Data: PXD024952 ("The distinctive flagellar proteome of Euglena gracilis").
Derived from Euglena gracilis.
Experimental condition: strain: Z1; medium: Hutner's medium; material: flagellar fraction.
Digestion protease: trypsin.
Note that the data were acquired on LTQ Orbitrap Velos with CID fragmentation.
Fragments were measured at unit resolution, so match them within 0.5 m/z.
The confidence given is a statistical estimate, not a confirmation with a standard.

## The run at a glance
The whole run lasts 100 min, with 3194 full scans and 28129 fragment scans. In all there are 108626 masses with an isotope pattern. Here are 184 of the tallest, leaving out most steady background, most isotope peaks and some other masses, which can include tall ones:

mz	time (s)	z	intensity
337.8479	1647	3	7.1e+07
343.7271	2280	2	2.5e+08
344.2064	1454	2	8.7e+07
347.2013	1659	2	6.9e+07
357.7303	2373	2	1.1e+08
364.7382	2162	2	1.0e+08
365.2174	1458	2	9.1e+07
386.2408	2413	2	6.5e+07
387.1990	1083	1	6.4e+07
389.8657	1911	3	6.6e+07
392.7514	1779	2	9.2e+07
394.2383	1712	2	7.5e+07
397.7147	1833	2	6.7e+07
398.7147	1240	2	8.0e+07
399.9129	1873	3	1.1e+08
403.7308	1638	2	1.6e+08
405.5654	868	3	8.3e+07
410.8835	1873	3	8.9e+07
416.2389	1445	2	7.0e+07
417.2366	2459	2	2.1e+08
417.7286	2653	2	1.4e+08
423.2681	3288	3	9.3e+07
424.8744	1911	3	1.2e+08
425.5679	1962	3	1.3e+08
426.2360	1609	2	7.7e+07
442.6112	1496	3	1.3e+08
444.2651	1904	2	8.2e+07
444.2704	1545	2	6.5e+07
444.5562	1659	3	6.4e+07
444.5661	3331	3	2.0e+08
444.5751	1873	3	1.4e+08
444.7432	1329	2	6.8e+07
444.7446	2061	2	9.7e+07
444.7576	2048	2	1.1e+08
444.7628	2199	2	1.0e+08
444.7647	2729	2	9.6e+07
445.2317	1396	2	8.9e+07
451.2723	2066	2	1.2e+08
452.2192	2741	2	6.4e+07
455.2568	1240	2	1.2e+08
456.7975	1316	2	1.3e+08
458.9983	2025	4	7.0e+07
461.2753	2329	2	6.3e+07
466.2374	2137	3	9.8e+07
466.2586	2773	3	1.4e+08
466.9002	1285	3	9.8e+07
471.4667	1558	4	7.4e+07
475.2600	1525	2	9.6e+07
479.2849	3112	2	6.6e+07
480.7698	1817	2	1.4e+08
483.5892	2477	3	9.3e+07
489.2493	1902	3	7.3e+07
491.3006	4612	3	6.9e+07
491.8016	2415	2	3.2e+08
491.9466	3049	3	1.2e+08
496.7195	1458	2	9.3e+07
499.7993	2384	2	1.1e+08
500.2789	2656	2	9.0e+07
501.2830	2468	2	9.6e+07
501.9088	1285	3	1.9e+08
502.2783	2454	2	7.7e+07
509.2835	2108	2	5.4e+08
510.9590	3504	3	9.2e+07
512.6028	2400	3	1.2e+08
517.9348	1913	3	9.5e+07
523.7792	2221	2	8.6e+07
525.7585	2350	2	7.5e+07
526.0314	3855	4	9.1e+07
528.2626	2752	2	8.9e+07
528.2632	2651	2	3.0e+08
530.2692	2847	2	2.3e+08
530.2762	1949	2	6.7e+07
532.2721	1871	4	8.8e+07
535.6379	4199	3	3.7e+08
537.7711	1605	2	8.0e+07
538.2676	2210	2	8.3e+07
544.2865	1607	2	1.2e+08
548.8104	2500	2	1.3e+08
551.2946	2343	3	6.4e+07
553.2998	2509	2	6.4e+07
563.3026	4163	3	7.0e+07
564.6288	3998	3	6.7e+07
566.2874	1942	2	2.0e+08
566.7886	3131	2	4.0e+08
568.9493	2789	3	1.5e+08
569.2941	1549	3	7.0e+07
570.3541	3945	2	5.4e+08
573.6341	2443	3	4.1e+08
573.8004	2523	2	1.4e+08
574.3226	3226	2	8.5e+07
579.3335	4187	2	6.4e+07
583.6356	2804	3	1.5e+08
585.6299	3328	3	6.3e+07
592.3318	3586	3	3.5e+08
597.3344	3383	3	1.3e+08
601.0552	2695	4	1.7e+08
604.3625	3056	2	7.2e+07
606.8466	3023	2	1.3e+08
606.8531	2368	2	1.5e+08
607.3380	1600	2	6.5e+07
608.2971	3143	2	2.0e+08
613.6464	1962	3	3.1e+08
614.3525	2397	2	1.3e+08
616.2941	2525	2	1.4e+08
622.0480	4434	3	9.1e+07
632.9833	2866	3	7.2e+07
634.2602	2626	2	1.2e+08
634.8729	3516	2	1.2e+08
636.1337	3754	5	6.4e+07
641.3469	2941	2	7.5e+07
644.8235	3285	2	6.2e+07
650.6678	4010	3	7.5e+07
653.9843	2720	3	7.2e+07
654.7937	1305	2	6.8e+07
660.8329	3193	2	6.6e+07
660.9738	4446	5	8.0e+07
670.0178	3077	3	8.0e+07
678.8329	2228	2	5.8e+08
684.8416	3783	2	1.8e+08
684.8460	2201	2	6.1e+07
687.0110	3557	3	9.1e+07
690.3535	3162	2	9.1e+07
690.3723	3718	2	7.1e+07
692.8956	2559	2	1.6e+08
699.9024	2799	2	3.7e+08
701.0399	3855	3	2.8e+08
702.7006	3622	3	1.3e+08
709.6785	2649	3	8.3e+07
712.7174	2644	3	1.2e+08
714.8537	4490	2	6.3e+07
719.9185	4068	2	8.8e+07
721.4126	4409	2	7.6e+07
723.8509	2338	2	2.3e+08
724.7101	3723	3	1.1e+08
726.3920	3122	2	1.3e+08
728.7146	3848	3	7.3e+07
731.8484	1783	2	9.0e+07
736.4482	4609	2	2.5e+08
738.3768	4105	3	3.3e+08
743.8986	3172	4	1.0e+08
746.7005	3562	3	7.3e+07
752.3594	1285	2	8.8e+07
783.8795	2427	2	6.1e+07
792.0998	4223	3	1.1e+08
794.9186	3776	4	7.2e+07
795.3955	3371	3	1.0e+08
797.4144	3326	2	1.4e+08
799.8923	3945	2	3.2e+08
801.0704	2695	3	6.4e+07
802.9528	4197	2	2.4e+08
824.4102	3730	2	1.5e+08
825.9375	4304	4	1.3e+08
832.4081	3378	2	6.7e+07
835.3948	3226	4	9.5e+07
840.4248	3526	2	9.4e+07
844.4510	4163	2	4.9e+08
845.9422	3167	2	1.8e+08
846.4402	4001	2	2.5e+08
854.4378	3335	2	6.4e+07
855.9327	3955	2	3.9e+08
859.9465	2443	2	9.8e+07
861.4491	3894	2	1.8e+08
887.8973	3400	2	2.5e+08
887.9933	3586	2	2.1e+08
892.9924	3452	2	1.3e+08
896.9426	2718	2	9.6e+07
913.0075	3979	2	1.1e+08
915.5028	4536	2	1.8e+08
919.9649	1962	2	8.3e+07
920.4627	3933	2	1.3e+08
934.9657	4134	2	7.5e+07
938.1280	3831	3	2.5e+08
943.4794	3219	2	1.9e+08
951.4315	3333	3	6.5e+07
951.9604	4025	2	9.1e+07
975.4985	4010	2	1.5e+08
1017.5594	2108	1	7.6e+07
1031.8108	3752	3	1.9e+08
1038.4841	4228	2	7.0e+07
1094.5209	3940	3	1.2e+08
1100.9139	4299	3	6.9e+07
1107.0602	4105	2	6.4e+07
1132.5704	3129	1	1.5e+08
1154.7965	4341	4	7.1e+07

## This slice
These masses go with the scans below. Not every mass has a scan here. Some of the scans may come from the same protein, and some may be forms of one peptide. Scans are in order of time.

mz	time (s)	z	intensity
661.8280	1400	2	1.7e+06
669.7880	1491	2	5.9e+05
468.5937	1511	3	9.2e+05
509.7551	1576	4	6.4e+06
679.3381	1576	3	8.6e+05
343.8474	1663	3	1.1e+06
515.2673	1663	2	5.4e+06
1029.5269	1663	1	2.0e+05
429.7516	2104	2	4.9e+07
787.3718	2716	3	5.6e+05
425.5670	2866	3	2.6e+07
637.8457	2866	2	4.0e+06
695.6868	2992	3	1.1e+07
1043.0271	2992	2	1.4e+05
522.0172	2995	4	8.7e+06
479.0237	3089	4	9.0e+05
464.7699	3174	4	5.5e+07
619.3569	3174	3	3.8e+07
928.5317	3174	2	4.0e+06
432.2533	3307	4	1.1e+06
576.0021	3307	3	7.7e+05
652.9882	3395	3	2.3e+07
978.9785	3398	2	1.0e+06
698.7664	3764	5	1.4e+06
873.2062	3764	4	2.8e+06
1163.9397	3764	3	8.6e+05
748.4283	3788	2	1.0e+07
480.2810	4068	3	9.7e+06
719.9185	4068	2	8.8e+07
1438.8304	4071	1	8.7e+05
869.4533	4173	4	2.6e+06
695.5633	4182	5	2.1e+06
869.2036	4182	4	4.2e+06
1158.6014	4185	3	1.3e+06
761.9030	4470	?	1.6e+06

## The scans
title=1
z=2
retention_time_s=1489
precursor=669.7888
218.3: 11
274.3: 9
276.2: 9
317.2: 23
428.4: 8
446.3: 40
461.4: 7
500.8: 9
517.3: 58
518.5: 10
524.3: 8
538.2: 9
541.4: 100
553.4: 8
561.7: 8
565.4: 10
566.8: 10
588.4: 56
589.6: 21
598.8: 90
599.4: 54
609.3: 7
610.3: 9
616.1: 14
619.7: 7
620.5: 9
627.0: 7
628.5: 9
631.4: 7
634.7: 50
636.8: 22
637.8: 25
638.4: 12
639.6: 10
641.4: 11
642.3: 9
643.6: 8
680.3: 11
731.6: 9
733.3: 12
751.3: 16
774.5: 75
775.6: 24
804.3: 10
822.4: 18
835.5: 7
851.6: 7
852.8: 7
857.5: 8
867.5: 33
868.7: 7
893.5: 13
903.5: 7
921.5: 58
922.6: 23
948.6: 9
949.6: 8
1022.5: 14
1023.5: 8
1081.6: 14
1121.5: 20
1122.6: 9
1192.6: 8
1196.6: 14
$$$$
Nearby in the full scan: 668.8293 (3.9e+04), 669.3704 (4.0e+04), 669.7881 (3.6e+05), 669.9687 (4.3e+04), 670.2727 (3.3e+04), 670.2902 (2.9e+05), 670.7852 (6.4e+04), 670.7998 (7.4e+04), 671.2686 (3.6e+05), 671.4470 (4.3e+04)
Fragment ions:
| m/z | ion |
|---|---|
| 218.3 | y(2) |
| 317.2 | y(3) |
| 428.4 | y(4)-H2O |
| 446.3 | y(4) |
| 461.4 | y(9)^2 |
| 517.3 | y(5) |
| 518.5 | y(5) 13C |
| 541.4 | y(10)^2 |
| 565.4 | b(5) |
| 588.4 | y(6) |
| 589.6 | y(6) 13C |
| 598.8 | y(11)^2 |
| 634.7 | y(12)^2 |
| 680.3 | b(6) |
| 733.3 | b(7)-H2O |
| 751.3 | b(7) |
| 774.5 | y(8) |
| 775.6 | y(8) 13C |
| 804.3 | b(8)-H2O |
| 822.4 | b(8) |
| 893.5 | b(9) |
| 903.5 | y(9)-H2O |
| 921.5 | y(9) |
| 922.6 | y(9) 13C |
| 1022.5 | b(10) |
| 1023.5 | b(10) 13C |
| 1081.6 | y(10) |
| 1121.5 | b(11) |
| 1122.6 | b(11) 13C |
| 1192.6 | b(12) |
| 1196.6 | y(11) |
Proposed peptide: AADC[Carbamidomethyl]M[Oxidation]DAAAEVAK
Estimated confidence: 0.99
Lower-ranked matches: none in contention

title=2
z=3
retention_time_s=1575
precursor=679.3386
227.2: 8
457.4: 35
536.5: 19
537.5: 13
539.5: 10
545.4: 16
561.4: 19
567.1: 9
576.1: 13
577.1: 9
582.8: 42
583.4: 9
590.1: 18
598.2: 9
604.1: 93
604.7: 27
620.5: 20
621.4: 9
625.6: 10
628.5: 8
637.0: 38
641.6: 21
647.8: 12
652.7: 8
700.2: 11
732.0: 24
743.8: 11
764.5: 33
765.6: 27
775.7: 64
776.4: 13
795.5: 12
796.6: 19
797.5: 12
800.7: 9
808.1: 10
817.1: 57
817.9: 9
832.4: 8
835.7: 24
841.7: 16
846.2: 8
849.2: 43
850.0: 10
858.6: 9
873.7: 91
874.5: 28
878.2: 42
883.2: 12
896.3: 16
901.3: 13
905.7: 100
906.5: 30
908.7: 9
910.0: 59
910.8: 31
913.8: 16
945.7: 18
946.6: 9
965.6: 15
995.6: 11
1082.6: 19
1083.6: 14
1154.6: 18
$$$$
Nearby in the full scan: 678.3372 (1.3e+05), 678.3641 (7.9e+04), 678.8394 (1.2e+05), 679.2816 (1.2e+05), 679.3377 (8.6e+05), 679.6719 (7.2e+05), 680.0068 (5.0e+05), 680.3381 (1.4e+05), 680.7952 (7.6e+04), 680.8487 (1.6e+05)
Fragment ions:
| m/z | ion |
|---|---|
| 227.2 | b(2) |
| 536.5 | b(9)^2 |
| 561.4 | y(10)^2 |
| 567.1 | y(5) |
| 590.1 | y(11)^2 |
| 604.1 | y(16)^3 |
| 620.5 | b(11)^2 |
| 732.0 | y(13)^2 |
| 775.7 | y(14)^2 |
| 849.2 | y(15)^2 |
| 858.6 | b(7) |
| 905.7 | y(16)^2 |
| 910.0 | b(16)^2 |
| 945.7 | b(17)^2 |
| 965.6 | y(9) |
Proposed peptide: LIIM[Oxidation]SHM[Oxidation]GRPAETGYEAK
Estimated confidence: 0.98
Lower-ranked matches: none in contention

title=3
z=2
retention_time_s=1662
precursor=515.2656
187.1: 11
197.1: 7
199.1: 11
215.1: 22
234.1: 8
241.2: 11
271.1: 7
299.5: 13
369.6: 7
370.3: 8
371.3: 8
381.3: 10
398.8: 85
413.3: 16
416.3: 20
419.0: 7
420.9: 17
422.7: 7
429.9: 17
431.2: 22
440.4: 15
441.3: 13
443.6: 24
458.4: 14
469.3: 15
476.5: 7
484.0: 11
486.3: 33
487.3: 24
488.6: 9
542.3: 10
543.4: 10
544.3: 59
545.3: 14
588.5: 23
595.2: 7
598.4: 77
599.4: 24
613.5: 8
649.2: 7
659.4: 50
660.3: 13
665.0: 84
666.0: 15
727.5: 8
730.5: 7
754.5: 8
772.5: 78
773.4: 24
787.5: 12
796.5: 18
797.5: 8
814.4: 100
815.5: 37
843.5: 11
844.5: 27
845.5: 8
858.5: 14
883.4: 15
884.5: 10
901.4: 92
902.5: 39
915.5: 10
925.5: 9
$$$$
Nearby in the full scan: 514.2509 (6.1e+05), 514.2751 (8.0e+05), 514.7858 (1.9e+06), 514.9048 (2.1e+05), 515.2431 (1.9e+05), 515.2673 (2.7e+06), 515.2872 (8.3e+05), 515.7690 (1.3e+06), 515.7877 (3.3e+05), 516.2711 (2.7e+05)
Fragment ions:
| m/z | ion |
|---|---|
| 234.1 | y(2) |
| 241.2 | b(2)-NH3 |
| 381.3 | y(3) |
| 398.8 | b(6)^2 |
| 469.3 | b(4)-NH3 |
| 486.3 | b(4) |
| 544.3 | y(4) |
| 545.3 | y(4) 13C |
| 649.2 | b(5) |
| 659.4 | y(5) |
| 660.3 | y(5) 13C |
| 772.5 | y(6) |
| 773.4 | y(6) 13C |
| 796.5 | b(6) |
| 797.5 | b(6) 13C |
| 883.4 | b(7) |
| 884.5 | b(7) 13C |
| 901.4 | y(7) |
| 902.5 | y(7) 13C |
Proposed peptide: KEIDYFSK
Estimated confidence: 0.99
Lower-ranked matches: none in contention

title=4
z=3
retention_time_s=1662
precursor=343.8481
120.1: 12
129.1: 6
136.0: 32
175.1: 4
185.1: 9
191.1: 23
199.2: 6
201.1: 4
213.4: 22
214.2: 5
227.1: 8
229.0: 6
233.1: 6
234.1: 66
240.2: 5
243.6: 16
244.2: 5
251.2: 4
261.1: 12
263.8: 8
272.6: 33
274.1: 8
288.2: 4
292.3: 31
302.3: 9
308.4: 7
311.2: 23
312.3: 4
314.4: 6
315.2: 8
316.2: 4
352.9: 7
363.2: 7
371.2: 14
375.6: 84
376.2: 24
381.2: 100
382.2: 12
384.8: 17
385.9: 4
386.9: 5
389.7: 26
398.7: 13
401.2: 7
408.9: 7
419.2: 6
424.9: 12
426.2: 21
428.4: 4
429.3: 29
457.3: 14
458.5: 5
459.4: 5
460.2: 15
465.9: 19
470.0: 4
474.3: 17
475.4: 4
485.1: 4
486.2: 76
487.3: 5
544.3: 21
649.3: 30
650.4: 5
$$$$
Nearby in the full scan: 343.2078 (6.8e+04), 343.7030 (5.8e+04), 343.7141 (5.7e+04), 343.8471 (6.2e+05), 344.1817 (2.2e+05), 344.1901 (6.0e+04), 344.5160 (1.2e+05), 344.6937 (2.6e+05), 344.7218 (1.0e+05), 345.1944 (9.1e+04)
The same neutral mass as scan 3, in a different charge state and at about the same time. The peaks in common include that scan's b(4), b(5), b(6)^2, y(2), y(3) and y(4).
Fragment ions:
| m/z | ion |
|---|---|
| 120.1 | Imm-F |
| 129.1 | y(1)-H2O |
| 136.0 | Imm-Y |
| 191.1 | y(3)^2 |
| 234.1 | y(2) |
| 240.2 | b(2)-H2O |
| 243.6 | b(4)^2 |
| 272.6 | y(4)^2 |
| 371.2 | b(3) |
| 381.2 | y(3) |
| 382.2 | y(3) 13C |
| 389.7 | b(6)-H2O^2 |
| 398.7 | b(6)^2 |
| 486.2 | b(4) |
| 487.3 | b(4) 13C |
| 544.3 | y(4) |
| 649.3 | b(5) |
| 650.4 | b(5) 13C |
Proposed peptide: KEIDYFSK
Estimated confidence: 0.98
Lower-ranked matches: none in contention

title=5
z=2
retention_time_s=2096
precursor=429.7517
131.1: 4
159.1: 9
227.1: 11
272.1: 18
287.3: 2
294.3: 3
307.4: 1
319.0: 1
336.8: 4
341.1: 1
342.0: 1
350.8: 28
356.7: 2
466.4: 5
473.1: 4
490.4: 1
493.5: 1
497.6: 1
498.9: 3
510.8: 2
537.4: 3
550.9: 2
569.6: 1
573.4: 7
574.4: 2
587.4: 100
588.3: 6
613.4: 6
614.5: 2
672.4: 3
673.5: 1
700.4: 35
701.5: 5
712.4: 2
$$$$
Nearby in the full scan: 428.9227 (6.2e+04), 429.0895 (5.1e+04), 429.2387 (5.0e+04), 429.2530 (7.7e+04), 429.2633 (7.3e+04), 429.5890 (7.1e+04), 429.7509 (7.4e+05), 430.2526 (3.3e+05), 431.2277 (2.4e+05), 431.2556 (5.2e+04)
Fragment ions:
| m/z | ion |
|---|---|
| 131.1 | a(2) |
| 159.1 | b(2) |
| 272.1 | b(3) |
| 294.3 | y(5)^2 |
| 350.8 | y(6)^2 |
| 587.4 | y(5) |
| 588.3 | y(5) 13C |
| 700.4 | y(6) |
| 701.5 | y(6) 13C |
| 712.4 | b(7) |
Proposed peptide: SALPTLEK
Estimated confidence: 0.80
Lower-ranked matches: none in contention

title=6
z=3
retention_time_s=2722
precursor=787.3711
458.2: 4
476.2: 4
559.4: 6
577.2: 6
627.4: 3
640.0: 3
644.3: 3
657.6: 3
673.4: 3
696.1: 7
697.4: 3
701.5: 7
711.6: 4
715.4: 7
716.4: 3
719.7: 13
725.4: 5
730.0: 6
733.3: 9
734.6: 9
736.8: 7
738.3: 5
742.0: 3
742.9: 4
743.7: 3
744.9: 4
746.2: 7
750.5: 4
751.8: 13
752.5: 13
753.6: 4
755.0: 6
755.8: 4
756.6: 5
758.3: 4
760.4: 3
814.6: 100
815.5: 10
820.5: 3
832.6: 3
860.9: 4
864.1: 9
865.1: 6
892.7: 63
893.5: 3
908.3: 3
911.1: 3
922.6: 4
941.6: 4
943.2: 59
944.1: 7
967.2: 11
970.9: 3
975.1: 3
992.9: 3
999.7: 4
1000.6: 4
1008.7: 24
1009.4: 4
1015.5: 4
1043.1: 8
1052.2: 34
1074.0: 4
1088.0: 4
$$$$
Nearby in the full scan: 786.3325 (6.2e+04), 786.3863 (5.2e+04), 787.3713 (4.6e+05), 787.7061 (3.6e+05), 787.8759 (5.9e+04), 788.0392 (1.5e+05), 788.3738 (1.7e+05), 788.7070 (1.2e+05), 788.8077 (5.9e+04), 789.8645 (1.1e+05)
Fragment ions:
| m/z | ion |
|---|---|
| 476.2 | b(5) |
| 577.2 | b(6) |
| 733.3 | b(8) |
| 814.6 | y(15)^2 |
| 864.1 | y(16)^2 |
| 892.7 | y(17)^2 |
| 943.2 | y(18)^2 |
| 1008.7 | y(19)^2 |
| 1052.2 | y(20)^2 |
Proposed peptide: DAASMTGVPEVM[Oxidation]GQGASGYLM[Oxidation]KK
Estimated confidence: 0.90
Lower-ranked matches: none in contention

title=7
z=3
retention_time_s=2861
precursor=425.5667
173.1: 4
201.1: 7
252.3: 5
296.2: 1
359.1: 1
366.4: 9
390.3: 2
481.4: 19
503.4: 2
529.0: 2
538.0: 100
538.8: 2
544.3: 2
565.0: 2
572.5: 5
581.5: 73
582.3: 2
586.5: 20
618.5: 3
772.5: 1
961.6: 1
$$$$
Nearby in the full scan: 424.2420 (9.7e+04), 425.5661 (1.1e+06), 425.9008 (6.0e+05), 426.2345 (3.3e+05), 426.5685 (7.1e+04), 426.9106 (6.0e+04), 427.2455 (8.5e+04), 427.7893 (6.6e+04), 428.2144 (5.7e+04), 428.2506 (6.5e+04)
Fragment ions:
| m/z | ion |
|---|---|
| 173.1 | a(2) |
| 201.1 | b(2) |
| 252.3 | y(4)^2 |
| 366.4 | y(6)^2 |
| 390.3 | y(3) |
| 481.4 | y(8)^2 |
| 503.4 | y(4) |
| 538.0 | y(9)^2 |
| 544.3 | b(5) |
| 572.5 | y(10)-H2O^2 |
| 581.5 | y(10)^2 |
| 618.5 | y(5) |
| 772.5 | b(7) |
| 961.6 | y(8) |
Proposed peptide: LSIDDLDIKDK
Estimated confidence: 0.99
Lower-ranked matches: none in contention

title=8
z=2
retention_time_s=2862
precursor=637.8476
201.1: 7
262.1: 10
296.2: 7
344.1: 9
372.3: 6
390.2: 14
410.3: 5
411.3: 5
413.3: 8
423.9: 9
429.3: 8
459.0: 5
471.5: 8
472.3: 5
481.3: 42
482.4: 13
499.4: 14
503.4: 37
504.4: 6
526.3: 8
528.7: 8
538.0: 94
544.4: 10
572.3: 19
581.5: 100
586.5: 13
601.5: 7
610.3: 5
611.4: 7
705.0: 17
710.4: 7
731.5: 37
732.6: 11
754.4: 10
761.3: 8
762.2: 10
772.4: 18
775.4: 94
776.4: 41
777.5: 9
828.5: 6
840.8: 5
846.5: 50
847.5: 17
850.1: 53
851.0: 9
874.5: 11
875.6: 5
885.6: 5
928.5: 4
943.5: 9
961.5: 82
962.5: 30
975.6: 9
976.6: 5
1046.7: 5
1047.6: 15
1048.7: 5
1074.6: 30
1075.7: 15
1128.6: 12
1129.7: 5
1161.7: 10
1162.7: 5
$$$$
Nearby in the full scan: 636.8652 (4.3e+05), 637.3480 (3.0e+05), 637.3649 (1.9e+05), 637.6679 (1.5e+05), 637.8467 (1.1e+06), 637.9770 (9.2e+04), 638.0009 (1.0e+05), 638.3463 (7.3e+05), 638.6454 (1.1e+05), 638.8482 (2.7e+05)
Same neutral mass as scan 7, in a different charge state and at about the same time. The peaks in common include scan 7's b(5), b(7), y(3), y(4), y(8), y(8)^2, y(9)^2 and y(10)^2.
Fragment ions:
| m/z | ion |
|---|---|
| 201.1 | b(2) |
| 262.1 | y(2) |
| 296.2 | b(3)-H2O |
| 372.3 | y(3)-H2O |
| 390.2 | y(3) |
| 423.9 | y(7)^2 |
| 429.3 | b(4) |
| 481.3 | y(8)^2 |
| 503.4 | y(4) |
| 504.4 | y(4) 13C |
| 526.3 | b(5)-H2O |
| 538.0 | y(9)^2 |
| 544.4 | b(5) |
| 572.3 | y(10)-H2O^2 |
| 581.5 | y(10)^2 |
| 731.5 | y(6) |
| 732.6 | y(6) 13C |
| 754.4 | b(7)-H2O |
| 772.4 | b(7) |
| 828.5 | y(7)-H2O |
| 846.5 | y(7) |
| 847.5 | y(7) 13C |
| 885.6 | b(8) |
| 943.5 | y(8)-H2O |
| 961.5 | y(8) |
| 962.5 | y(8) 13C |
| 1074.6 | y(9) |
| 1075.7 | y(9) 13C |
| 1128.6 | b(10) |
| 1129.7 | b(10) 13C |
| 1161.7 | y(10) |
| 1162.7 | y(10) 13C |
Proposed peptide: LSIDDLDIKDK
Estimated confidence: 0.99
Lower-ranked matches: none in contention

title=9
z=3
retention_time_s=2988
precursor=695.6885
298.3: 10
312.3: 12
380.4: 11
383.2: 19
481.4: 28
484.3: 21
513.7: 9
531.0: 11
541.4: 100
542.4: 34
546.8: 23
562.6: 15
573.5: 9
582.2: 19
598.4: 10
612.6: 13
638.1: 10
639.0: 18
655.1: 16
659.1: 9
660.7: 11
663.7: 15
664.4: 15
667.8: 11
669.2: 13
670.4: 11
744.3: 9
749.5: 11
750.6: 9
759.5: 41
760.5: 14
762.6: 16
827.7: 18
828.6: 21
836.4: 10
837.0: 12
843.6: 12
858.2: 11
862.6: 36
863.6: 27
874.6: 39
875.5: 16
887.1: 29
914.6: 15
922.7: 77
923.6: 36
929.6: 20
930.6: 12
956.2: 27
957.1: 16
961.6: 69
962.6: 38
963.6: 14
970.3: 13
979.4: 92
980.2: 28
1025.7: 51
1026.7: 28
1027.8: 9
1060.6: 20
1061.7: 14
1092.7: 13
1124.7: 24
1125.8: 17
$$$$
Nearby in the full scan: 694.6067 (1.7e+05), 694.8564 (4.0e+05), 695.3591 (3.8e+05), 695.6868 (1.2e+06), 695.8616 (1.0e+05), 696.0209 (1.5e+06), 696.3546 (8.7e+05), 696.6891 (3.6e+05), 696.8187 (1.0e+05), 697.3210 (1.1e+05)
Fragment ions:
| m/z | ion |
|---|---|
| 312.3 | y(2) |
| 380.4 | y(7)^2 |
| 383.2 | y(3) |
| 481.4 | y(9)^2 |
| 484.3 | y(4) |
| 513.7 | b(9)^2 |
| 531.0 | y(10)^2 |
| 541.4 | y(5) |
| 542.4 | y(5) 13C |
| 612.6 | y(11)^2 |
| 655.1 | b(12)-H2O^2 |
| 669.2 | y(12)^2 |
| 749.5 | b(7) |
| 759.5 | y(7) |
| 760.5 | y(7) 13C |
| 862.6 | b(8) |
| 874.6 | y(8) |
| 875.5 | y(8) 13C |
| 887.1 | y(16)^2 |
| 922.7 | y(17)^2 |
| 956.2 | b(18)^2 |
| 961.6 | y(9) |
| 962.6 | y(9) 13C |
| 979.4 | y(18)^2 |
| 1025.7 | b(9) |
| 1026.7 | b(9) 13C |
| 1060.6 | y(10) |
| 1061.7 | y(10) 13C |
| 1124.7 | b(10) |
| 1125.8 | b(10) 13C |
Proposed peptide: KLASYADLYVSDAFGTAHR
Estimated confidence: 0.99
Lower-ranked matches: none in contention

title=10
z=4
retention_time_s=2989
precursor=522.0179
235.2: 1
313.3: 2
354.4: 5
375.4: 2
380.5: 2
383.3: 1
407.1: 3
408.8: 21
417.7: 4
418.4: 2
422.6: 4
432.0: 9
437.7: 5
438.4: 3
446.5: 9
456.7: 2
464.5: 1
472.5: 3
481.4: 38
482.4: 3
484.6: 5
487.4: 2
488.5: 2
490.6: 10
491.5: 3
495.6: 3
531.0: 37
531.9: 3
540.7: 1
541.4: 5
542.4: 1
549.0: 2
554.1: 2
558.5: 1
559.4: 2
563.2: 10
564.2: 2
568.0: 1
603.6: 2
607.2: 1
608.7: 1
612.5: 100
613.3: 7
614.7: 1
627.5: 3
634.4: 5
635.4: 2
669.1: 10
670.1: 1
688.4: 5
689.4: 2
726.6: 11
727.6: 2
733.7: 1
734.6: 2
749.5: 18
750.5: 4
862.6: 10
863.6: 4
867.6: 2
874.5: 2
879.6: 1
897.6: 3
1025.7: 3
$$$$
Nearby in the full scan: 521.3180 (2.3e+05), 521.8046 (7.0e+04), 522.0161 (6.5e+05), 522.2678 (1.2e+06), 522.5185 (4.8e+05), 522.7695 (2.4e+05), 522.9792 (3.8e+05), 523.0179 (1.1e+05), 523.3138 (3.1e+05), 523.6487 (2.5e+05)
The same neutral mass as scan 9, at another charge and at about the same time. The peaks in common include that scan's b(7), b(8), b(9), y(5), y(9)^2, y(10)^2, y(11)^2 and y(12)^2.
Fragment ions:
| m/z | ion |
|---|---|
| 408.8 | y(11)^3 |
| 432.0 | b(8)^2 |
| 446.5 | y(12)^3 |
| 481.4 | y(9)^2 |
| 531.0 | y(10)^2 |
| 541.4 | y(5) |
| 542.4 | y(5) 13C |
| 612.5 | y(11)^2 |
| 634.4 | b(6) |
| 635.4 | b(6) 13C |
| 669.1 | y(12)^2 |
| 688.4 | y(6) |
| 689.4 | y(6) 13C |
| 726.6 | y(13)^2 |
| 749.5 | b(7) |
| 750.5 | b(7) 13C |
| 862.6 | b(8) |
| 863.6 | b(8) 13C |
| 1025.7 | b(9) |
Proposed peptide: KLASYADLYVSDAFGTAHR
Estimated confidence: 0.99
Lower-ranked matches: none in contention

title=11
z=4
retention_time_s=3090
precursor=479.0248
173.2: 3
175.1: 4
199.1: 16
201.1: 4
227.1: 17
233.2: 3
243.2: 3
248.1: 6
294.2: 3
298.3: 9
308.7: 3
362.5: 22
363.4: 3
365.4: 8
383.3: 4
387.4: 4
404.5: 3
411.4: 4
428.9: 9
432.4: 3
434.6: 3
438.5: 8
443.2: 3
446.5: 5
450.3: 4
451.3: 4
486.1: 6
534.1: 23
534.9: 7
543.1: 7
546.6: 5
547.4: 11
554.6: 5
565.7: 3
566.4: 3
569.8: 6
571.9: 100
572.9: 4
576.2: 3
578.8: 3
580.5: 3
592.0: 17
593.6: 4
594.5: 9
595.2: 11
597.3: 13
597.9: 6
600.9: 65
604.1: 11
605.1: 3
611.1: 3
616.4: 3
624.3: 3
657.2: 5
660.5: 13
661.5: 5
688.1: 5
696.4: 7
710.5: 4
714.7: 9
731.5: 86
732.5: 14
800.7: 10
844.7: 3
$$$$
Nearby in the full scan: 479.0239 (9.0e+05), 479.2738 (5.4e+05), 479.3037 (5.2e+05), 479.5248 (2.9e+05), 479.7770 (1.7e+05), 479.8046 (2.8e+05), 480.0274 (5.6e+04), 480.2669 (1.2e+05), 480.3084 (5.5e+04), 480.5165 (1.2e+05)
Fragment ions:
| m/z | ion |
|---|---|
| 428.9 | b(4) |
| 438.5 | b(11)^3 or y(11)^3 |
| 547.4 | b(14)^3 |
| 571.9 | y(14)^3 |
| 600.9 | b(5) |
| 714.7 | b(12)^2 |
| 800.7 | y(13)^2 |
Proposed peptide: LSIDD[Carbamidomethyl]LDIKDKNVLVR
Estimated confidence: 0.40
Lower-ranked matches: LSID[Carbamidomethyl]DLDIKDKNVLVR 0.10; LSIDDLDIKD[Carbamidomethyl]KNVLVR 0.10; LSIDDLD[Carbamidomethyl]IKDKNVLVR 0.05
These differ only in where the modification sits.

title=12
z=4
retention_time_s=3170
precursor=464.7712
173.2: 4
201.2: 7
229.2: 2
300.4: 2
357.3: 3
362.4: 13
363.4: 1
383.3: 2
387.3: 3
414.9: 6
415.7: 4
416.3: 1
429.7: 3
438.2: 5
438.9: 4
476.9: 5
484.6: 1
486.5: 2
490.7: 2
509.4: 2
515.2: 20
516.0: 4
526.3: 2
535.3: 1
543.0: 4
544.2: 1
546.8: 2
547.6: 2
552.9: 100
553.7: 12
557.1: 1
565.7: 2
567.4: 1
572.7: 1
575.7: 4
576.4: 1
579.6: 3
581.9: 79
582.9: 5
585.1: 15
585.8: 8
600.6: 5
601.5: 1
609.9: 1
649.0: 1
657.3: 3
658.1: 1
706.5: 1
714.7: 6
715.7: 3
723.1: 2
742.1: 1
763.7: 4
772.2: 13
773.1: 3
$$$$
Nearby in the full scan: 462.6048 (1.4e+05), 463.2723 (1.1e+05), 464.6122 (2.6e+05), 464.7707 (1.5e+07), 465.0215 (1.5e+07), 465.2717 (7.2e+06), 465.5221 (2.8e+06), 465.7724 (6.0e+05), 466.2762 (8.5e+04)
Compared with scan 8, this peptide measures about 581.38 Da heavier. Recurring here: that scan's b(2). Moved by the same mass, divided by the ion's charge: scan 8's y(7)^2 to 714.7 (y(12)^2 here), y(8)^2 to 772.2 (y(13)^2 here).
Fragment ions:
| m/z | ion |
|---|---|
| 173.2 | a(2) |
| 201.2 | b(2) |
| 362.4 | y(9)^3 |
| 387.3 | y(3) |
| 515.2 | y(13)^3 |
| 543.0 | y(9)^2 |
| 552.9 | y(14)^3 |
| 581.9 | y(15)^3 |
| 714.7 | y(12)^2 |
| 772.2 | y(13)^2 |
Proposed peptide: LSIDDLDIKDKNVLVR
Estimated confidence: 0.99
Lower-ranked matches: none in contention

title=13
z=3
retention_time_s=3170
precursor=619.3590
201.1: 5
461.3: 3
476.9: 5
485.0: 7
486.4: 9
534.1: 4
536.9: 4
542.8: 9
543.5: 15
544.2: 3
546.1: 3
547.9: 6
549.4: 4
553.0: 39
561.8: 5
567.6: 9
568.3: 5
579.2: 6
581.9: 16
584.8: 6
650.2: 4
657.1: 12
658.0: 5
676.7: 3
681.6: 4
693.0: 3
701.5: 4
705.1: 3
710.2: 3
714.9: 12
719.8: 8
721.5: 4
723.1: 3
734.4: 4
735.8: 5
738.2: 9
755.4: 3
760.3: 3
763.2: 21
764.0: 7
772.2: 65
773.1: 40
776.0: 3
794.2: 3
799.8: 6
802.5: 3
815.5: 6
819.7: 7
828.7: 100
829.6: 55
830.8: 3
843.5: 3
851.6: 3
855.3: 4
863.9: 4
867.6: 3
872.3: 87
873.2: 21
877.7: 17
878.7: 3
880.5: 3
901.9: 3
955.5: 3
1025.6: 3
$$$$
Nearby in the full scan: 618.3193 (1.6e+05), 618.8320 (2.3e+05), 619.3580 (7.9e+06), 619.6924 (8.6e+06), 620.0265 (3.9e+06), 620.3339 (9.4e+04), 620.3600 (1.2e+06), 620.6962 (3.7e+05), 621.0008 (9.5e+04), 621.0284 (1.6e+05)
The same neutral mass as scan 12, in a different charge state and at about the same time. The peaks in common include that scan's b(2), y(9)^2, y(12)^2, y(14)^3 and y(15)^3.
Fragment ions:
| m/z | ion |
|---|---|
| 201.1 | b(2) |
| 486.4 | y(8)^2 or y(4) |
| 542.8 | y(9)^2 |
| 544.2 | b(5) |
| 553.0 | y(14)^3 |
| 581.9 | y(15)^3 |
| 657.1 | b(6) |
| 658.0 | b(6) 13C |
| 714.9 | y(12)^2 |
| 763.2 | y(13)-H2O^2 or y(13)-NH3^2 |
| 772.2 | b(7) |
| 773.1 | b(7) 13C |
| 828.7 | y(14)^2 |
| 872.3 | y(15)^2 |
Proposed peptide: LSIDDLDIKDKNVLVR
Estimated confidence: 0.98
Lower-ranked matches: none in contention

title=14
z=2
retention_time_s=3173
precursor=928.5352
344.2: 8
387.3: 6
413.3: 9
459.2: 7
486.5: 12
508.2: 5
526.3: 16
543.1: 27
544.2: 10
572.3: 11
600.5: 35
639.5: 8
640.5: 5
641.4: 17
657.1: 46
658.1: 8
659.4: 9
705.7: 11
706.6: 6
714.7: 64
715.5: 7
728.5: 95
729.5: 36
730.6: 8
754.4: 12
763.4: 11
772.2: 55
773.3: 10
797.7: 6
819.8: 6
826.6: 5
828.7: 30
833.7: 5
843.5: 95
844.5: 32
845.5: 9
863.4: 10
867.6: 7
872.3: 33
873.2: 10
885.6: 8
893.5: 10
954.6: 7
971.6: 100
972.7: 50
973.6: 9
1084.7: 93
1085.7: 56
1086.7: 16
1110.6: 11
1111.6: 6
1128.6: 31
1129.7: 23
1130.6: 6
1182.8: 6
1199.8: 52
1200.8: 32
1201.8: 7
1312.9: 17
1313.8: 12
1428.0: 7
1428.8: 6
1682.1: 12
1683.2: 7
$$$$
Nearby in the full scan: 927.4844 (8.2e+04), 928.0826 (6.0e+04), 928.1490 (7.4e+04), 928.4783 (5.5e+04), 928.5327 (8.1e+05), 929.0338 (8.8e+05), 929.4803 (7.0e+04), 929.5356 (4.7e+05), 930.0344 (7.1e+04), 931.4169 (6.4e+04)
Same neutral mass as scan 12, in a different charge state and at about the same time. Recurring here: scan 12's y(3), y(9)^2, y(12)^2 and y(13)^2.
Fragment ions:
| m/z | ion |
|---|---|
| 387.3 | y(3) |
| 486.5 | y(4) or y(8)^2 |
| 526.3 | b(5)-H2O |
| 543.1 | y(9)^2 |
| 600.5 | y(5) |
| 639.5 | b(6)-H2O |
| 657.1 | y(11)^2 |
| 714.7 | y(12)^2 |
| 728.5 | y(6) |
| 729.5 | y(6) 13C |
| 754.4 | b(7)-H2O |
| 772.2 | y(13)^2 |
| 826.6 | y(7)-NH3 |
| 828.7 | y(14)^2 |
| 843.5 | y(7) |
| 844.5 | y(7) 13C |
| 867.6 | b(8)-H2O |
| 872.3 | y(15)^2 |
| 885.6 | b(8) |
| 954.6 | y(8)-NH3 |
| 971.6 | y(8) |
| 972.7 | y(8) 13C |
| 1084.7 | y(9) |
| 1085.7 | y(9) 13C |
| 1110.6 | b(10)-H2O |
| 1128.6 | b(10) |
| 1129.7 | b(10) 13C |
| 1182.8 | y(10)-NH3 |
| 1199.8 | y(10) |
| 1200.8 | y(10) 13C |
| 1312.9 | y(11) |
| 1313.8 | y(11) 13C |
| 1428.0 | y(12) |
| 1428.8 | y(12) 13C |
| 1682.1 | b(15) |
| 1683.2 | b(15) 13C |
Proposed peptide: LSIDDLDIKDKNVLVR
Estimated confidence: 0.99
Lower-ranked matches: none in contention

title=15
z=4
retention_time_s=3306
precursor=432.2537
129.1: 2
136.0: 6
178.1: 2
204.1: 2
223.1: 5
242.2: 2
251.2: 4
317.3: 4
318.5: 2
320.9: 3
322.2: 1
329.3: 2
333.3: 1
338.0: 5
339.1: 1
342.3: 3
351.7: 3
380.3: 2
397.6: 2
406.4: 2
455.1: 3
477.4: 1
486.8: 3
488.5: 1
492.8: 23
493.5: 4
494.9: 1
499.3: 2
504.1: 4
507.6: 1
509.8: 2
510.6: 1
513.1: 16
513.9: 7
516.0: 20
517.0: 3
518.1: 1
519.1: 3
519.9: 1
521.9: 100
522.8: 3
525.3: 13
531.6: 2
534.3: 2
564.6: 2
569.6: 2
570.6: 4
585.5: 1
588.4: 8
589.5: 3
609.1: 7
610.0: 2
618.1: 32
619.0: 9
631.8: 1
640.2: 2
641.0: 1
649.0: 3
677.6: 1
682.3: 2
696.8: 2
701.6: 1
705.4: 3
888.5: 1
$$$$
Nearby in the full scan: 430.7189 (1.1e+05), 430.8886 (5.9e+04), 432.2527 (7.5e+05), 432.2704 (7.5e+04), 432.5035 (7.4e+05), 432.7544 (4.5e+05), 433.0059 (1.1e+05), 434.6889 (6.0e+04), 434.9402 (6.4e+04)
Fragment ions:
| m/z | ion |
|---|---|
| 204.1 | y(2) |
| 223.1 | a(2) |
| 251.2 | b(2) |
| 317.3 | y(3) |
| 492.8 | y(14)^3 |
| 513.1 | y(10)^2 |
| 516.0 | y(15)-H2O^3 |
| 521.9 | y(15)^3 |
| 569.6 | y(11)^2 |
| 588.4 | y(6) |
| 618.1 | y(12)^2 |
| 649.0 | b(12)^2 |
| 705.4 | b(13)^2 |
Proposed peptide: YSLKPIADHLGTLLGK
Estimated confidence: 0.99
Lower-ranked matches: none in contention

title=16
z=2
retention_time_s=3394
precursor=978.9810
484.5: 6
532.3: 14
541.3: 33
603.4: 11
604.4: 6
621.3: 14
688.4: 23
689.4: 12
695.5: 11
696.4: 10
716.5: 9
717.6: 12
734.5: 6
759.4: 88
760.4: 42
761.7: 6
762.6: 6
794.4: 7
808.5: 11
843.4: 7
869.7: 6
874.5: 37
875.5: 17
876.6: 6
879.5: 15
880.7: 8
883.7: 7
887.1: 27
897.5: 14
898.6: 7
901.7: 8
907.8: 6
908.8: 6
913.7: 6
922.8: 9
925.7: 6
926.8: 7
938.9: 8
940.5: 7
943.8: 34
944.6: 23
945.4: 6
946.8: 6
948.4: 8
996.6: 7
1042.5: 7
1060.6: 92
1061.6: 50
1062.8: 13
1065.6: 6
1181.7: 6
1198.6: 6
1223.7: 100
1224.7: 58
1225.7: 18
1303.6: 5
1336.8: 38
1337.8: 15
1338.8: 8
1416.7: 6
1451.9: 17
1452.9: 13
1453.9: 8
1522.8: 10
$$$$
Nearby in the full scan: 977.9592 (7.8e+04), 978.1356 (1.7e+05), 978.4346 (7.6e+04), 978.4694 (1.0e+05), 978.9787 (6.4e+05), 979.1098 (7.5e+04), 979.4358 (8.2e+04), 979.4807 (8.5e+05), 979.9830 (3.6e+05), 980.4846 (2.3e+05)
Against scan 10, this peptide measures about 128.10 Da lighter. The peaks in common include scan 10's y(5) and y(6). Moved by the same mass: scan 10's b(7) to 621.3 (b(6) here), b(8) to 734.5 (b(7) here), b(9) to 897.5 (b(8) here).
Fragment ions:
| m/z | ion |
|---|---|
| 484.5 | y(4) |
| 541.3 | y(5) |
| 603.4 | b(6)-H2O |
| 621.3 | b(6) |
| 688.4 | y(6) |
| 689.4 | y(6) 13C |
| 716.5 | b(7)-H2O |
| 717.6 | y(13)-H2O^2 |
| 734.5 | b(7) |
| 759.4 | y(7) |
| 760.4 | y(7) 13C |
| 843.4 | y(15)^2 |
| 874.5 | y(8) |
| 875.5 | y(8) 13C |
| 879.5 | b(8)-H2O |
| 880.7 | b(8)-H2O 13C |
| 887.1 | y(16)^2 |
| 897.5 | b(8) |
| 898.6 | b(8) 13C |
| 922.8 | y(17)^2 |
| 996.6 | b(9) |
| 1042.5 | y(10)-H2O |
| 1060.6 | y(10) |
| 1061.6 | y(10) 13C |
| 1065.6 | b(10)-H2O |
| 1198.6 | b(11) |
| 1223.7 | y(11) |
| 1224.7 | y(11) 13C |
| 1336.8 | y(12) |
| 1337.8 | y(12) 13C |
| 1416.7 | b(13) |
| 1451.9 | y(13) |
| 1452.9 | y(13) 13C |
| 1522.8 | y(14) |
Proposed peptide: LASYADLYVSDAFGTAHR
Estimated confidence: 0.99
Lower-ranked matches: none in contention

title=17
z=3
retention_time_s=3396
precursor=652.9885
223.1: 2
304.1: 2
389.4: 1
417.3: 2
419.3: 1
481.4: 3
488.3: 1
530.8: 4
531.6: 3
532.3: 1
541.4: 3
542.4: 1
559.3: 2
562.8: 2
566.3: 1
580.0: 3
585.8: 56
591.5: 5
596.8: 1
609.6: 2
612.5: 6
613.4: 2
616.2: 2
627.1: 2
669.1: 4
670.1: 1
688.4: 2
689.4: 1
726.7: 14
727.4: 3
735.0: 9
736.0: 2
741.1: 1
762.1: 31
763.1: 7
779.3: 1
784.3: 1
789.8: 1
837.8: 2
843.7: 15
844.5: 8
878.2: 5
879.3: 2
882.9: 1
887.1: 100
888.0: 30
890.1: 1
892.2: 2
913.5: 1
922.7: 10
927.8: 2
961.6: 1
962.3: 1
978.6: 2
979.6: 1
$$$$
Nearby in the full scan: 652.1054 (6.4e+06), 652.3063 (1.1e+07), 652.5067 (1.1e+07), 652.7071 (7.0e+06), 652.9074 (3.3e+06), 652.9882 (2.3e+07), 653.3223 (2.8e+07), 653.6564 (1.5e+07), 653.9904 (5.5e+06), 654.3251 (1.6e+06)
The same neutral mass as scan 16, at another charge and at about the same time. Shared peaks include scan 16's y(5), y(6), y(15)^2, y(16)^2 and y(17)^2.
Fragment ions:
| m/z | ion |
|---|---|
| 481.4 | y(9)^2 |
| 530.8 | y(10)^2 |
| 541.4 | y(5) |
| 542.4 | y(5) 13C |
| 585.8 | y(16)-H2O^3 |
| 612.5 | y(11)^2 |
| 669.1 | y(12)^2 |
| 688.4 | y(6) |
| 689.4 | y(6) 13C |
| 726.7 | y(13)^2 |
| 762.1 | y(14)^2 |
| 843.7 | y(15)^2 |
| 887.1 | y(16)^2 |
| 892.2 | b(17)^2 |
| 922.7 | y(17)^2 |
Proposed peptide: LASYADLYVSDAFGTAHR
Estimated confidence: 0.99
Lower-ranked matches: none in contention

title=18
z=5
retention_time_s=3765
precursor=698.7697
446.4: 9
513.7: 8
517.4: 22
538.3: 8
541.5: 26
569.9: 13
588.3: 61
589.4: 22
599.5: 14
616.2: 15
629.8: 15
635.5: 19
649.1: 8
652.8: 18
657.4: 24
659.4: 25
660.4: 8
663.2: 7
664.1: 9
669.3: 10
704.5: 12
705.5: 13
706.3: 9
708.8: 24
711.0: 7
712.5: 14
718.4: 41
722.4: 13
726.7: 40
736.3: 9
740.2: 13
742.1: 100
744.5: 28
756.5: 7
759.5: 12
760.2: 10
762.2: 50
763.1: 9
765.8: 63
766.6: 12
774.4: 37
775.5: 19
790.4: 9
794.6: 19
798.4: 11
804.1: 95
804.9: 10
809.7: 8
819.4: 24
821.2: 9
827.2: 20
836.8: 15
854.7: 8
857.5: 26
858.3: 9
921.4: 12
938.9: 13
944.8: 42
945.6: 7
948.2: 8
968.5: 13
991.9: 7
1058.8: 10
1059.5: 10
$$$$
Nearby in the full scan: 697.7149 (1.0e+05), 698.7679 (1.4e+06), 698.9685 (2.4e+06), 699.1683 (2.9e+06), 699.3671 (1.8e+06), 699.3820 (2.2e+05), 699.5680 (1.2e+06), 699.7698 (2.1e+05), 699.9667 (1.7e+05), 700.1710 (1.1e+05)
Against scan 1, the neutral mass is about 2151.25 Da heavier. Shared peaks include scan 1's y(4), y(5), y(6), y(8) and y(9).
Fragment ions:
| m/z | ion |
|---|---|
| 446.4 | y(4) |
| 517.4 | y(5) |
| 588.3 | y(6) |
| 649.1 | b(12)^2 |
| 659.4 | y(7) |
| 660.4 | y(7) 13C |
| 705.5 | b(13)^2 |
| 718.4 | b(20)^3 |
| 742.1 | b(21)^3 |
| 762.2 | b(14)^2 |
| 765.8 | b(22)^3 or y(22)^3 |
| 774.4 | y(8) |
| 775.5 | y(8) 13C |
| 804.1 | b(23)^3 |
| 854.7 | b(16)^2 |
| 921.4 | y(9) |
| 944.8 | b(26)^3 |
| 991.9 | b(28)^3 |
Proposed peptide: YSLKPIADHLGTLLGKPVTFAADC[Carbamidomethyl]M[Oxidation]DAAAEVAK
Estimated confidence: 0.90
Lower-ranked matches: none in contention

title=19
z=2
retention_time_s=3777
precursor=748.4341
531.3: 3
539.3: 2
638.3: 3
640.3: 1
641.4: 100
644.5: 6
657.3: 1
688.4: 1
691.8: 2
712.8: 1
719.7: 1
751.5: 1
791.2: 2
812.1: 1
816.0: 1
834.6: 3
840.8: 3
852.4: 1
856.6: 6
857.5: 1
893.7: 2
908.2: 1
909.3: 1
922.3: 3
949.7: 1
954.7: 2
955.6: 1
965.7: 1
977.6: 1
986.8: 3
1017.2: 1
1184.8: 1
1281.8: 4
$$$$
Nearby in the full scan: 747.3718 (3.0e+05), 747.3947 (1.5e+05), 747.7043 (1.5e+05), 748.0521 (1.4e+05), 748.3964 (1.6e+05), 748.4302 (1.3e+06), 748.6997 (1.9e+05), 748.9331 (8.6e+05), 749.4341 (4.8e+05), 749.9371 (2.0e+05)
Fragment ions:
| m/z | ion |
|---|---|
| 531.3 | y(4) |
| 641.4 | y(11)^2 |
| 644.5 | y(5) |
| 691.8 | y(12)^2 |
| 834.6 | b(8)-H2O |
| 856.6 | y(7) |
| 857.5 | y(7) 13C |
| 1281.8 | y(11) |
Proposed peptide: LTPGD[Carbamidomethyl]VLVLENLR
Estimated confidence: 0.70
Lower-ranked matches: none in contention

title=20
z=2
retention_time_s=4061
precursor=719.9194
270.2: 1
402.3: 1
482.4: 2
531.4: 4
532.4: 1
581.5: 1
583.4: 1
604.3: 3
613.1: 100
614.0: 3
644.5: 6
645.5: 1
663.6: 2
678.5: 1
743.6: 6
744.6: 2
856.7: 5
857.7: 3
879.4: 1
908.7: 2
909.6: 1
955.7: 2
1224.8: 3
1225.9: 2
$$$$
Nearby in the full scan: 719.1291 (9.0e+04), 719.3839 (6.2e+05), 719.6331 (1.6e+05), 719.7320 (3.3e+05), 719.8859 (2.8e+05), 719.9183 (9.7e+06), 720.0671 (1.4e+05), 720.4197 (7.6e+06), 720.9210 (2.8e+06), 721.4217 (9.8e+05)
Fragment ions:
| m/z | ion |
|---|---|
| 402.3 | y(3) |
| 531.4 | y(4) |
| 532.4 | y(4) 13C |
| 583.4 | b(6) |
| 613.1 | y(11)^2 |
| 644.5 | y(5) |
| 645.5 | y(5) 13C |
| 663.6 | y(12)^2 |
| 743.6 | y(6) |
| 744.6 | y(6) 13C |
| 856.7 | y(7) |
| 857.7 | y(7) 13C |
| 908.7 | b(9) |
| 909.6 | b(9) 13C |
| 1224.8 | y(11) |
| 1225.9 | y(11) 13C |
Proposed peptide: LTPGDVLVLENLR
Estimated confidence: 0.99
Lower-ranked matches: none in contention

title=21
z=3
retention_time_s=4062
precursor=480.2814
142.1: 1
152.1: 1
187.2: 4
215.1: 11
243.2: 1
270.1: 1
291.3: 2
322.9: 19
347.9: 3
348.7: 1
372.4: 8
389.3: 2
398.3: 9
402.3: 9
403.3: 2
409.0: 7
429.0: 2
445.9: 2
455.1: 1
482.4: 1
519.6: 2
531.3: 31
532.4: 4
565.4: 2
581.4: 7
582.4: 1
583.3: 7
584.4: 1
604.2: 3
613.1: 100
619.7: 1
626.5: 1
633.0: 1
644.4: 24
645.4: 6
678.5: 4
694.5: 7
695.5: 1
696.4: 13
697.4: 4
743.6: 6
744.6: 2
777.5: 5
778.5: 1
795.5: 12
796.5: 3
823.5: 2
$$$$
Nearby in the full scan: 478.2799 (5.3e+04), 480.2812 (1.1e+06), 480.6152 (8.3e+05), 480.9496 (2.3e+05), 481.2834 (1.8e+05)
The same neutral mass as scan 20, at another charge and at about the same time. Shared peaks include that scan's b(6), y(3), y(4), y(5), y(6) and y(11)^2.
Fragment ions:
| m/z | ion |
|---|---|
| 187.2 | a(2) |
| 215.1 | b(2) |
| 322.9 | y(5)^2 |
| 372.4 | y(6)^2 |
| 389.3 | b(8)-H2O^2 |
| 398.3 | b(8)^2 |
| 402.3 | y(3) |
| 403.3 | y(3) 13C |
| 429.0 | y(7)^2 |
| 445.9 | b(9)-H2O^2 |
| 531.3 | y(4) |
| 532.4 | y(4) 13C |
| 565.4 | b(6)-H2O |
| 583.3 | b(6) |
| 584.4 | b(6) 13C |
| 613.1 | y(11)^2 |
| 644.4 | y(5) |
| 645.4 | y(5) 13C |
| 678.5 | b(7)-H2O |
| 696.4 | b(7) |
| 697.4 | b(7) 13C |
| 743.6 | y(6) |
| 744.6 | y(6) 13C |
| 777.5 | b(8)-H2O |
| 778.5 | b(8)-H2O 13C |
| 795.5 | b(8) |
| 796.5 | b(8) 13C |
Proposed peptide: LTPGDVLVLENLR
Estimated confidence: 0.99
Lower-ranked matches: none in contention

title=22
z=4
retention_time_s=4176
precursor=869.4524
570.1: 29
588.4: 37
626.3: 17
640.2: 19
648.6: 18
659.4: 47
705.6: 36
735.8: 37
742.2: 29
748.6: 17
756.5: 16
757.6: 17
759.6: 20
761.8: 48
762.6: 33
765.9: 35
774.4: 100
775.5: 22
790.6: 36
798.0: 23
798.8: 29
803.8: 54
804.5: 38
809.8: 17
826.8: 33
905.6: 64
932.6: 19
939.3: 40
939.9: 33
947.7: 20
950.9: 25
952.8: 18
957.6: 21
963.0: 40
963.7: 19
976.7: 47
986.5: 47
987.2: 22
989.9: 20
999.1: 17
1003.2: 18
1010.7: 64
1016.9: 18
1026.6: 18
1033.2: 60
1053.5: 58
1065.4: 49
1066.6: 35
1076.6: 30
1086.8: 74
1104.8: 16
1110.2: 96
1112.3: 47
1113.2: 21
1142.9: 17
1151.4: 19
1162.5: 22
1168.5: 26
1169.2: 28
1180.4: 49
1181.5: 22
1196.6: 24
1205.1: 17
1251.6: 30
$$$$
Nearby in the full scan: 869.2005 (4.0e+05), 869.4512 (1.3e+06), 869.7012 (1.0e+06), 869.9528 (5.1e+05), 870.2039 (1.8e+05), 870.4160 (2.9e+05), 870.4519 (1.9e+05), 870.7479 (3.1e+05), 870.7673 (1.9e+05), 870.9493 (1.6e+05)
Fragment ions:
| m/z | ion |
|---|---|
| 570.1 | b(10)^2 or b(16)^3 |
| 588.4 | y(6) |
| 659.4 | y(7) |
| 705.6 | b(13)^2 |
| 756.5 | b(7)-NH3 or y(8)-H2O |
| 774.4 | y(8) |
| 775.5 | y(8) 13C |
| 790.6 | b(15)^2 |
| 905.6 | y(9) |
| 952.8 | b(18)^2 |
| 976.7 | y(19)^2 |
| 1003.2 | b(19)^2 |
| 1033.2 | y(20)^2 |
| 1053.5 | b(30)^3 |
| 1065.4 | y(10) |
| 1076.6 | b(20)^2 |
| 1110.2 | b(32)^3 |
| 1112.3 | b(21)^2 |
| 1162.5 | y(11)-H2O |
| 1168.5 | y(23)^2 |
| 1180.4 | y(11) |
| 1181.5 | y(11) 13C |
| 1205.1 | b(23)^2 |
| 1251.6 | y(12) |
Proposed peptide: YSLKPIADHLGTLLGKPVTFAADC[Carbamidomethyl]MDAAAEVAK at M+1
Estimated confidence: 0.99
Lower-ranked matches: none in contention

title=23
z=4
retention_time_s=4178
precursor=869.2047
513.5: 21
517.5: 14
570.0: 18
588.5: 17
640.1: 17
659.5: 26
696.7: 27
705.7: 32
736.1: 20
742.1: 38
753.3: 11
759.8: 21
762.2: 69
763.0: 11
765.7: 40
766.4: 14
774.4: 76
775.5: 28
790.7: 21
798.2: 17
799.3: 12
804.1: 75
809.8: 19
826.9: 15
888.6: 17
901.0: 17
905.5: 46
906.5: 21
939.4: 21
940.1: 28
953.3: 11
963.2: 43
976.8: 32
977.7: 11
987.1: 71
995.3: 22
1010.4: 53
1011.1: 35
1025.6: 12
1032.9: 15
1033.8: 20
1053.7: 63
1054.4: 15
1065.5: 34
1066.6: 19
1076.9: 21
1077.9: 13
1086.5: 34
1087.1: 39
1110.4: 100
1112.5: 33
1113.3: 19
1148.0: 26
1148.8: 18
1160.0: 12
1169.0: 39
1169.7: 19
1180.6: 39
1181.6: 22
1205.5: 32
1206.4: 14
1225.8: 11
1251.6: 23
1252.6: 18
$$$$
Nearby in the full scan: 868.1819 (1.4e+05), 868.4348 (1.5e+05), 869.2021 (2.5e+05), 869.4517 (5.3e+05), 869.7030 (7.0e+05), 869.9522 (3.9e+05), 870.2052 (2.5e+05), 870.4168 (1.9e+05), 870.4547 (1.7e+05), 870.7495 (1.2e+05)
Against scan 18, this peptide measures about 16.02 Da lighter. The peaks in common include scan 18's b(13)^2, b(14)^2, b(21)^3, b(23)^3, y(5), y(6), y(7) and y(8). Shifted by that mass: scan 18's y(9) to 905.5.
Fragment ions:
| m/z | ion |
|---|---|
| 513.5 | b(9)^2 |
| 517.5 | y(5) |
| 588.5 | y(6) |
| 659.5 | y(7) |
| 705.7 | b(13)^2 |
| 742.1 | b(21)^3 |
| 762.2 | b(14)^2 |
| 765.7 | b(22)^3 |
| 774.4 | y(8) |
| 775.5 | y(8) 13C |
| 790.7 | b(15)^2 |
| 804.1 | b(23)^3 |
| 888.6 | b(8) |
| 905.5 | y(9) |
| 906.5 | y(9) 13C |
| 976.8 | y(19)^2 |
| 1010.4 | b(29)^3 |
| 1025.6 | b(9) |
| 1032.9 | y(20)^2 |
| 1065.5 | y(10) |
| 1066.6 | y(10) 13C |
| 1076.9 | b(20)^2 |
| 1086.5 | b(31)^3 |
| 1112.5 | b(21)^2 |
| 1148.0 | b(22)^2 |
| 1169.0 | y(23)^2 |
| 1180.6 | y(11) |
| 1181.6 | y(11) 13C |
| 1205.5 | b(23)^2 |
| 1251.6 | y(12) |
| 1252.6 | y(12) 13C |
Proposed peptide: YSLKPIADHLGTLLGKPVTFAADC[Carbamidomethyl]MDAAAEVAK
Estimated confidence: 0.99
Lower-ranked matches: none in contention

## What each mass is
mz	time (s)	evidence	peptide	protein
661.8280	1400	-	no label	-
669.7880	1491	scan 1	AADC[Carbamidomethyl]M[Oxidation]DAAAEVAK	PGKS
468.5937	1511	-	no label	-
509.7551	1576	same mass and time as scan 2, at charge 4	LIIM[Oxidation]SHM[Oxidation]GRPAETGYEAK	PGKS
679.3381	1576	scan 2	LIIM[Oxidation]SHM[Oxidation]GRPAETGYEAK	PGKS
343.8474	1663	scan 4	KEIDYFSK	PGKS
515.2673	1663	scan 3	KEIDYFSK	PGKS
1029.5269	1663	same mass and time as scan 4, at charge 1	KEIDYFSK	PGKS
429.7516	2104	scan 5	SALPTLEK (uncertain)	PGKS, if the peptide is right
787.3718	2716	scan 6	DAASMTGVPEVM[Oxidation]GQGASGYLM[Oxidation]KK	PGKS
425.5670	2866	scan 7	LSIDDLDIKDK	PGKS
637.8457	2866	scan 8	LSIDDLDIKDK	PGKS
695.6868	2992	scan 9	KLASYADLYVSDAFGTAHR	PGKS
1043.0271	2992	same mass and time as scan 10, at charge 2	KLASYADLYVSDAFGTAHR	PGKS
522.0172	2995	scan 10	KLASYADLYVSDAFGTAHR	PGKS
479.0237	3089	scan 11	LSIDD[Carbamidomethyl]LDIKDKNVLVR (only a guess)	PGKS, if the peptide is right
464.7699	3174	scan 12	LSIDDLDIKDKNVLVR	PGKS
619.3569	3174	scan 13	LSIDDLDIKDKNVLVR	PGKS
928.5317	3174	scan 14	LSIDDLDIKDKNVLVR	PGKS
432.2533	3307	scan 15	YSLKPIADHLGTLLGK	PGKS
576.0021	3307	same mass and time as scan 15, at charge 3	YSLKPIADHLGTLLGK	PGKS
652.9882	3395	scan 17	LASYADLYVSDAFGTAHR	PGKS
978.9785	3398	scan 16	LASYADLYVSDAFGTAHR	PGKS
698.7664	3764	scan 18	YSLKPIADHLGTLLGKPVTFAADC[Carbamidomethyl]M[Oxidation]DAAAEVAK	PGKS
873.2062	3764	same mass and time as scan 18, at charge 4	YSLKPIADHLGTLLGKPVTFAADC[Carbamidomethyl]M[Oxidation]DAAAEVAK	PGKS
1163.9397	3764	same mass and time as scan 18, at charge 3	YSLKPIADHLGTLLGKPVTFAADC[Carbamidomethyl]M[Oxidation]DAAAEVAK	PGKS
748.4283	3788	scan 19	LTPGD[Carbamidomethyl]VLVLENLR (uncertain)	PGKS, if the peptide is right
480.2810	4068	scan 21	LTPGDVLVLENLR	PGKS
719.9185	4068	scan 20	LTPGDVLVLENLR	PGKS
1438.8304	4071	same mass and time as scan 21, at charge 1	LTPGDVLVLENLR	PGKS
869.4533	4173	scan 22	YSLKPIADHLGTLLGKPVTFAADC[Carbamidomethyl]MDAAAEVAK at M+1	PGKS
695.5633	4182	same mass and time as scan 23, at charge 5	YSLKPIADHLGTLLGKPVTFAADC[Carbamidomethyl]MDAAAEVAK	PGKS
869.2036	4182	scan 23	YSLKPIADHLGTLLGKPVTFAADC[Carbamidomethyl]MDAAAEVAK	PGKS
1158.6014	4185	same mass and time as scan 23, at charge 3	YSLKPIADHLGTLLGKPVTFAADC[Carbamidomethyl]MDAAAEVAK	PGKS
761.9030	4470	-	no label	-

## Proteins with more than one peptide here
- Scans 1, 2, 3, 4, 6, 7, 8, 9, 10, 12, 13, 14, 15, 16, 17, 18, 20, 21, 22 and 23: 11 peptides of Phosphoglycerate kinase (PGKS, Q66PT2, Euglena gracilis). These scans cover residues 10-25, 60-123 and 142-190 of its 414 residues. Scans 5, 11 and 19 may belong here too.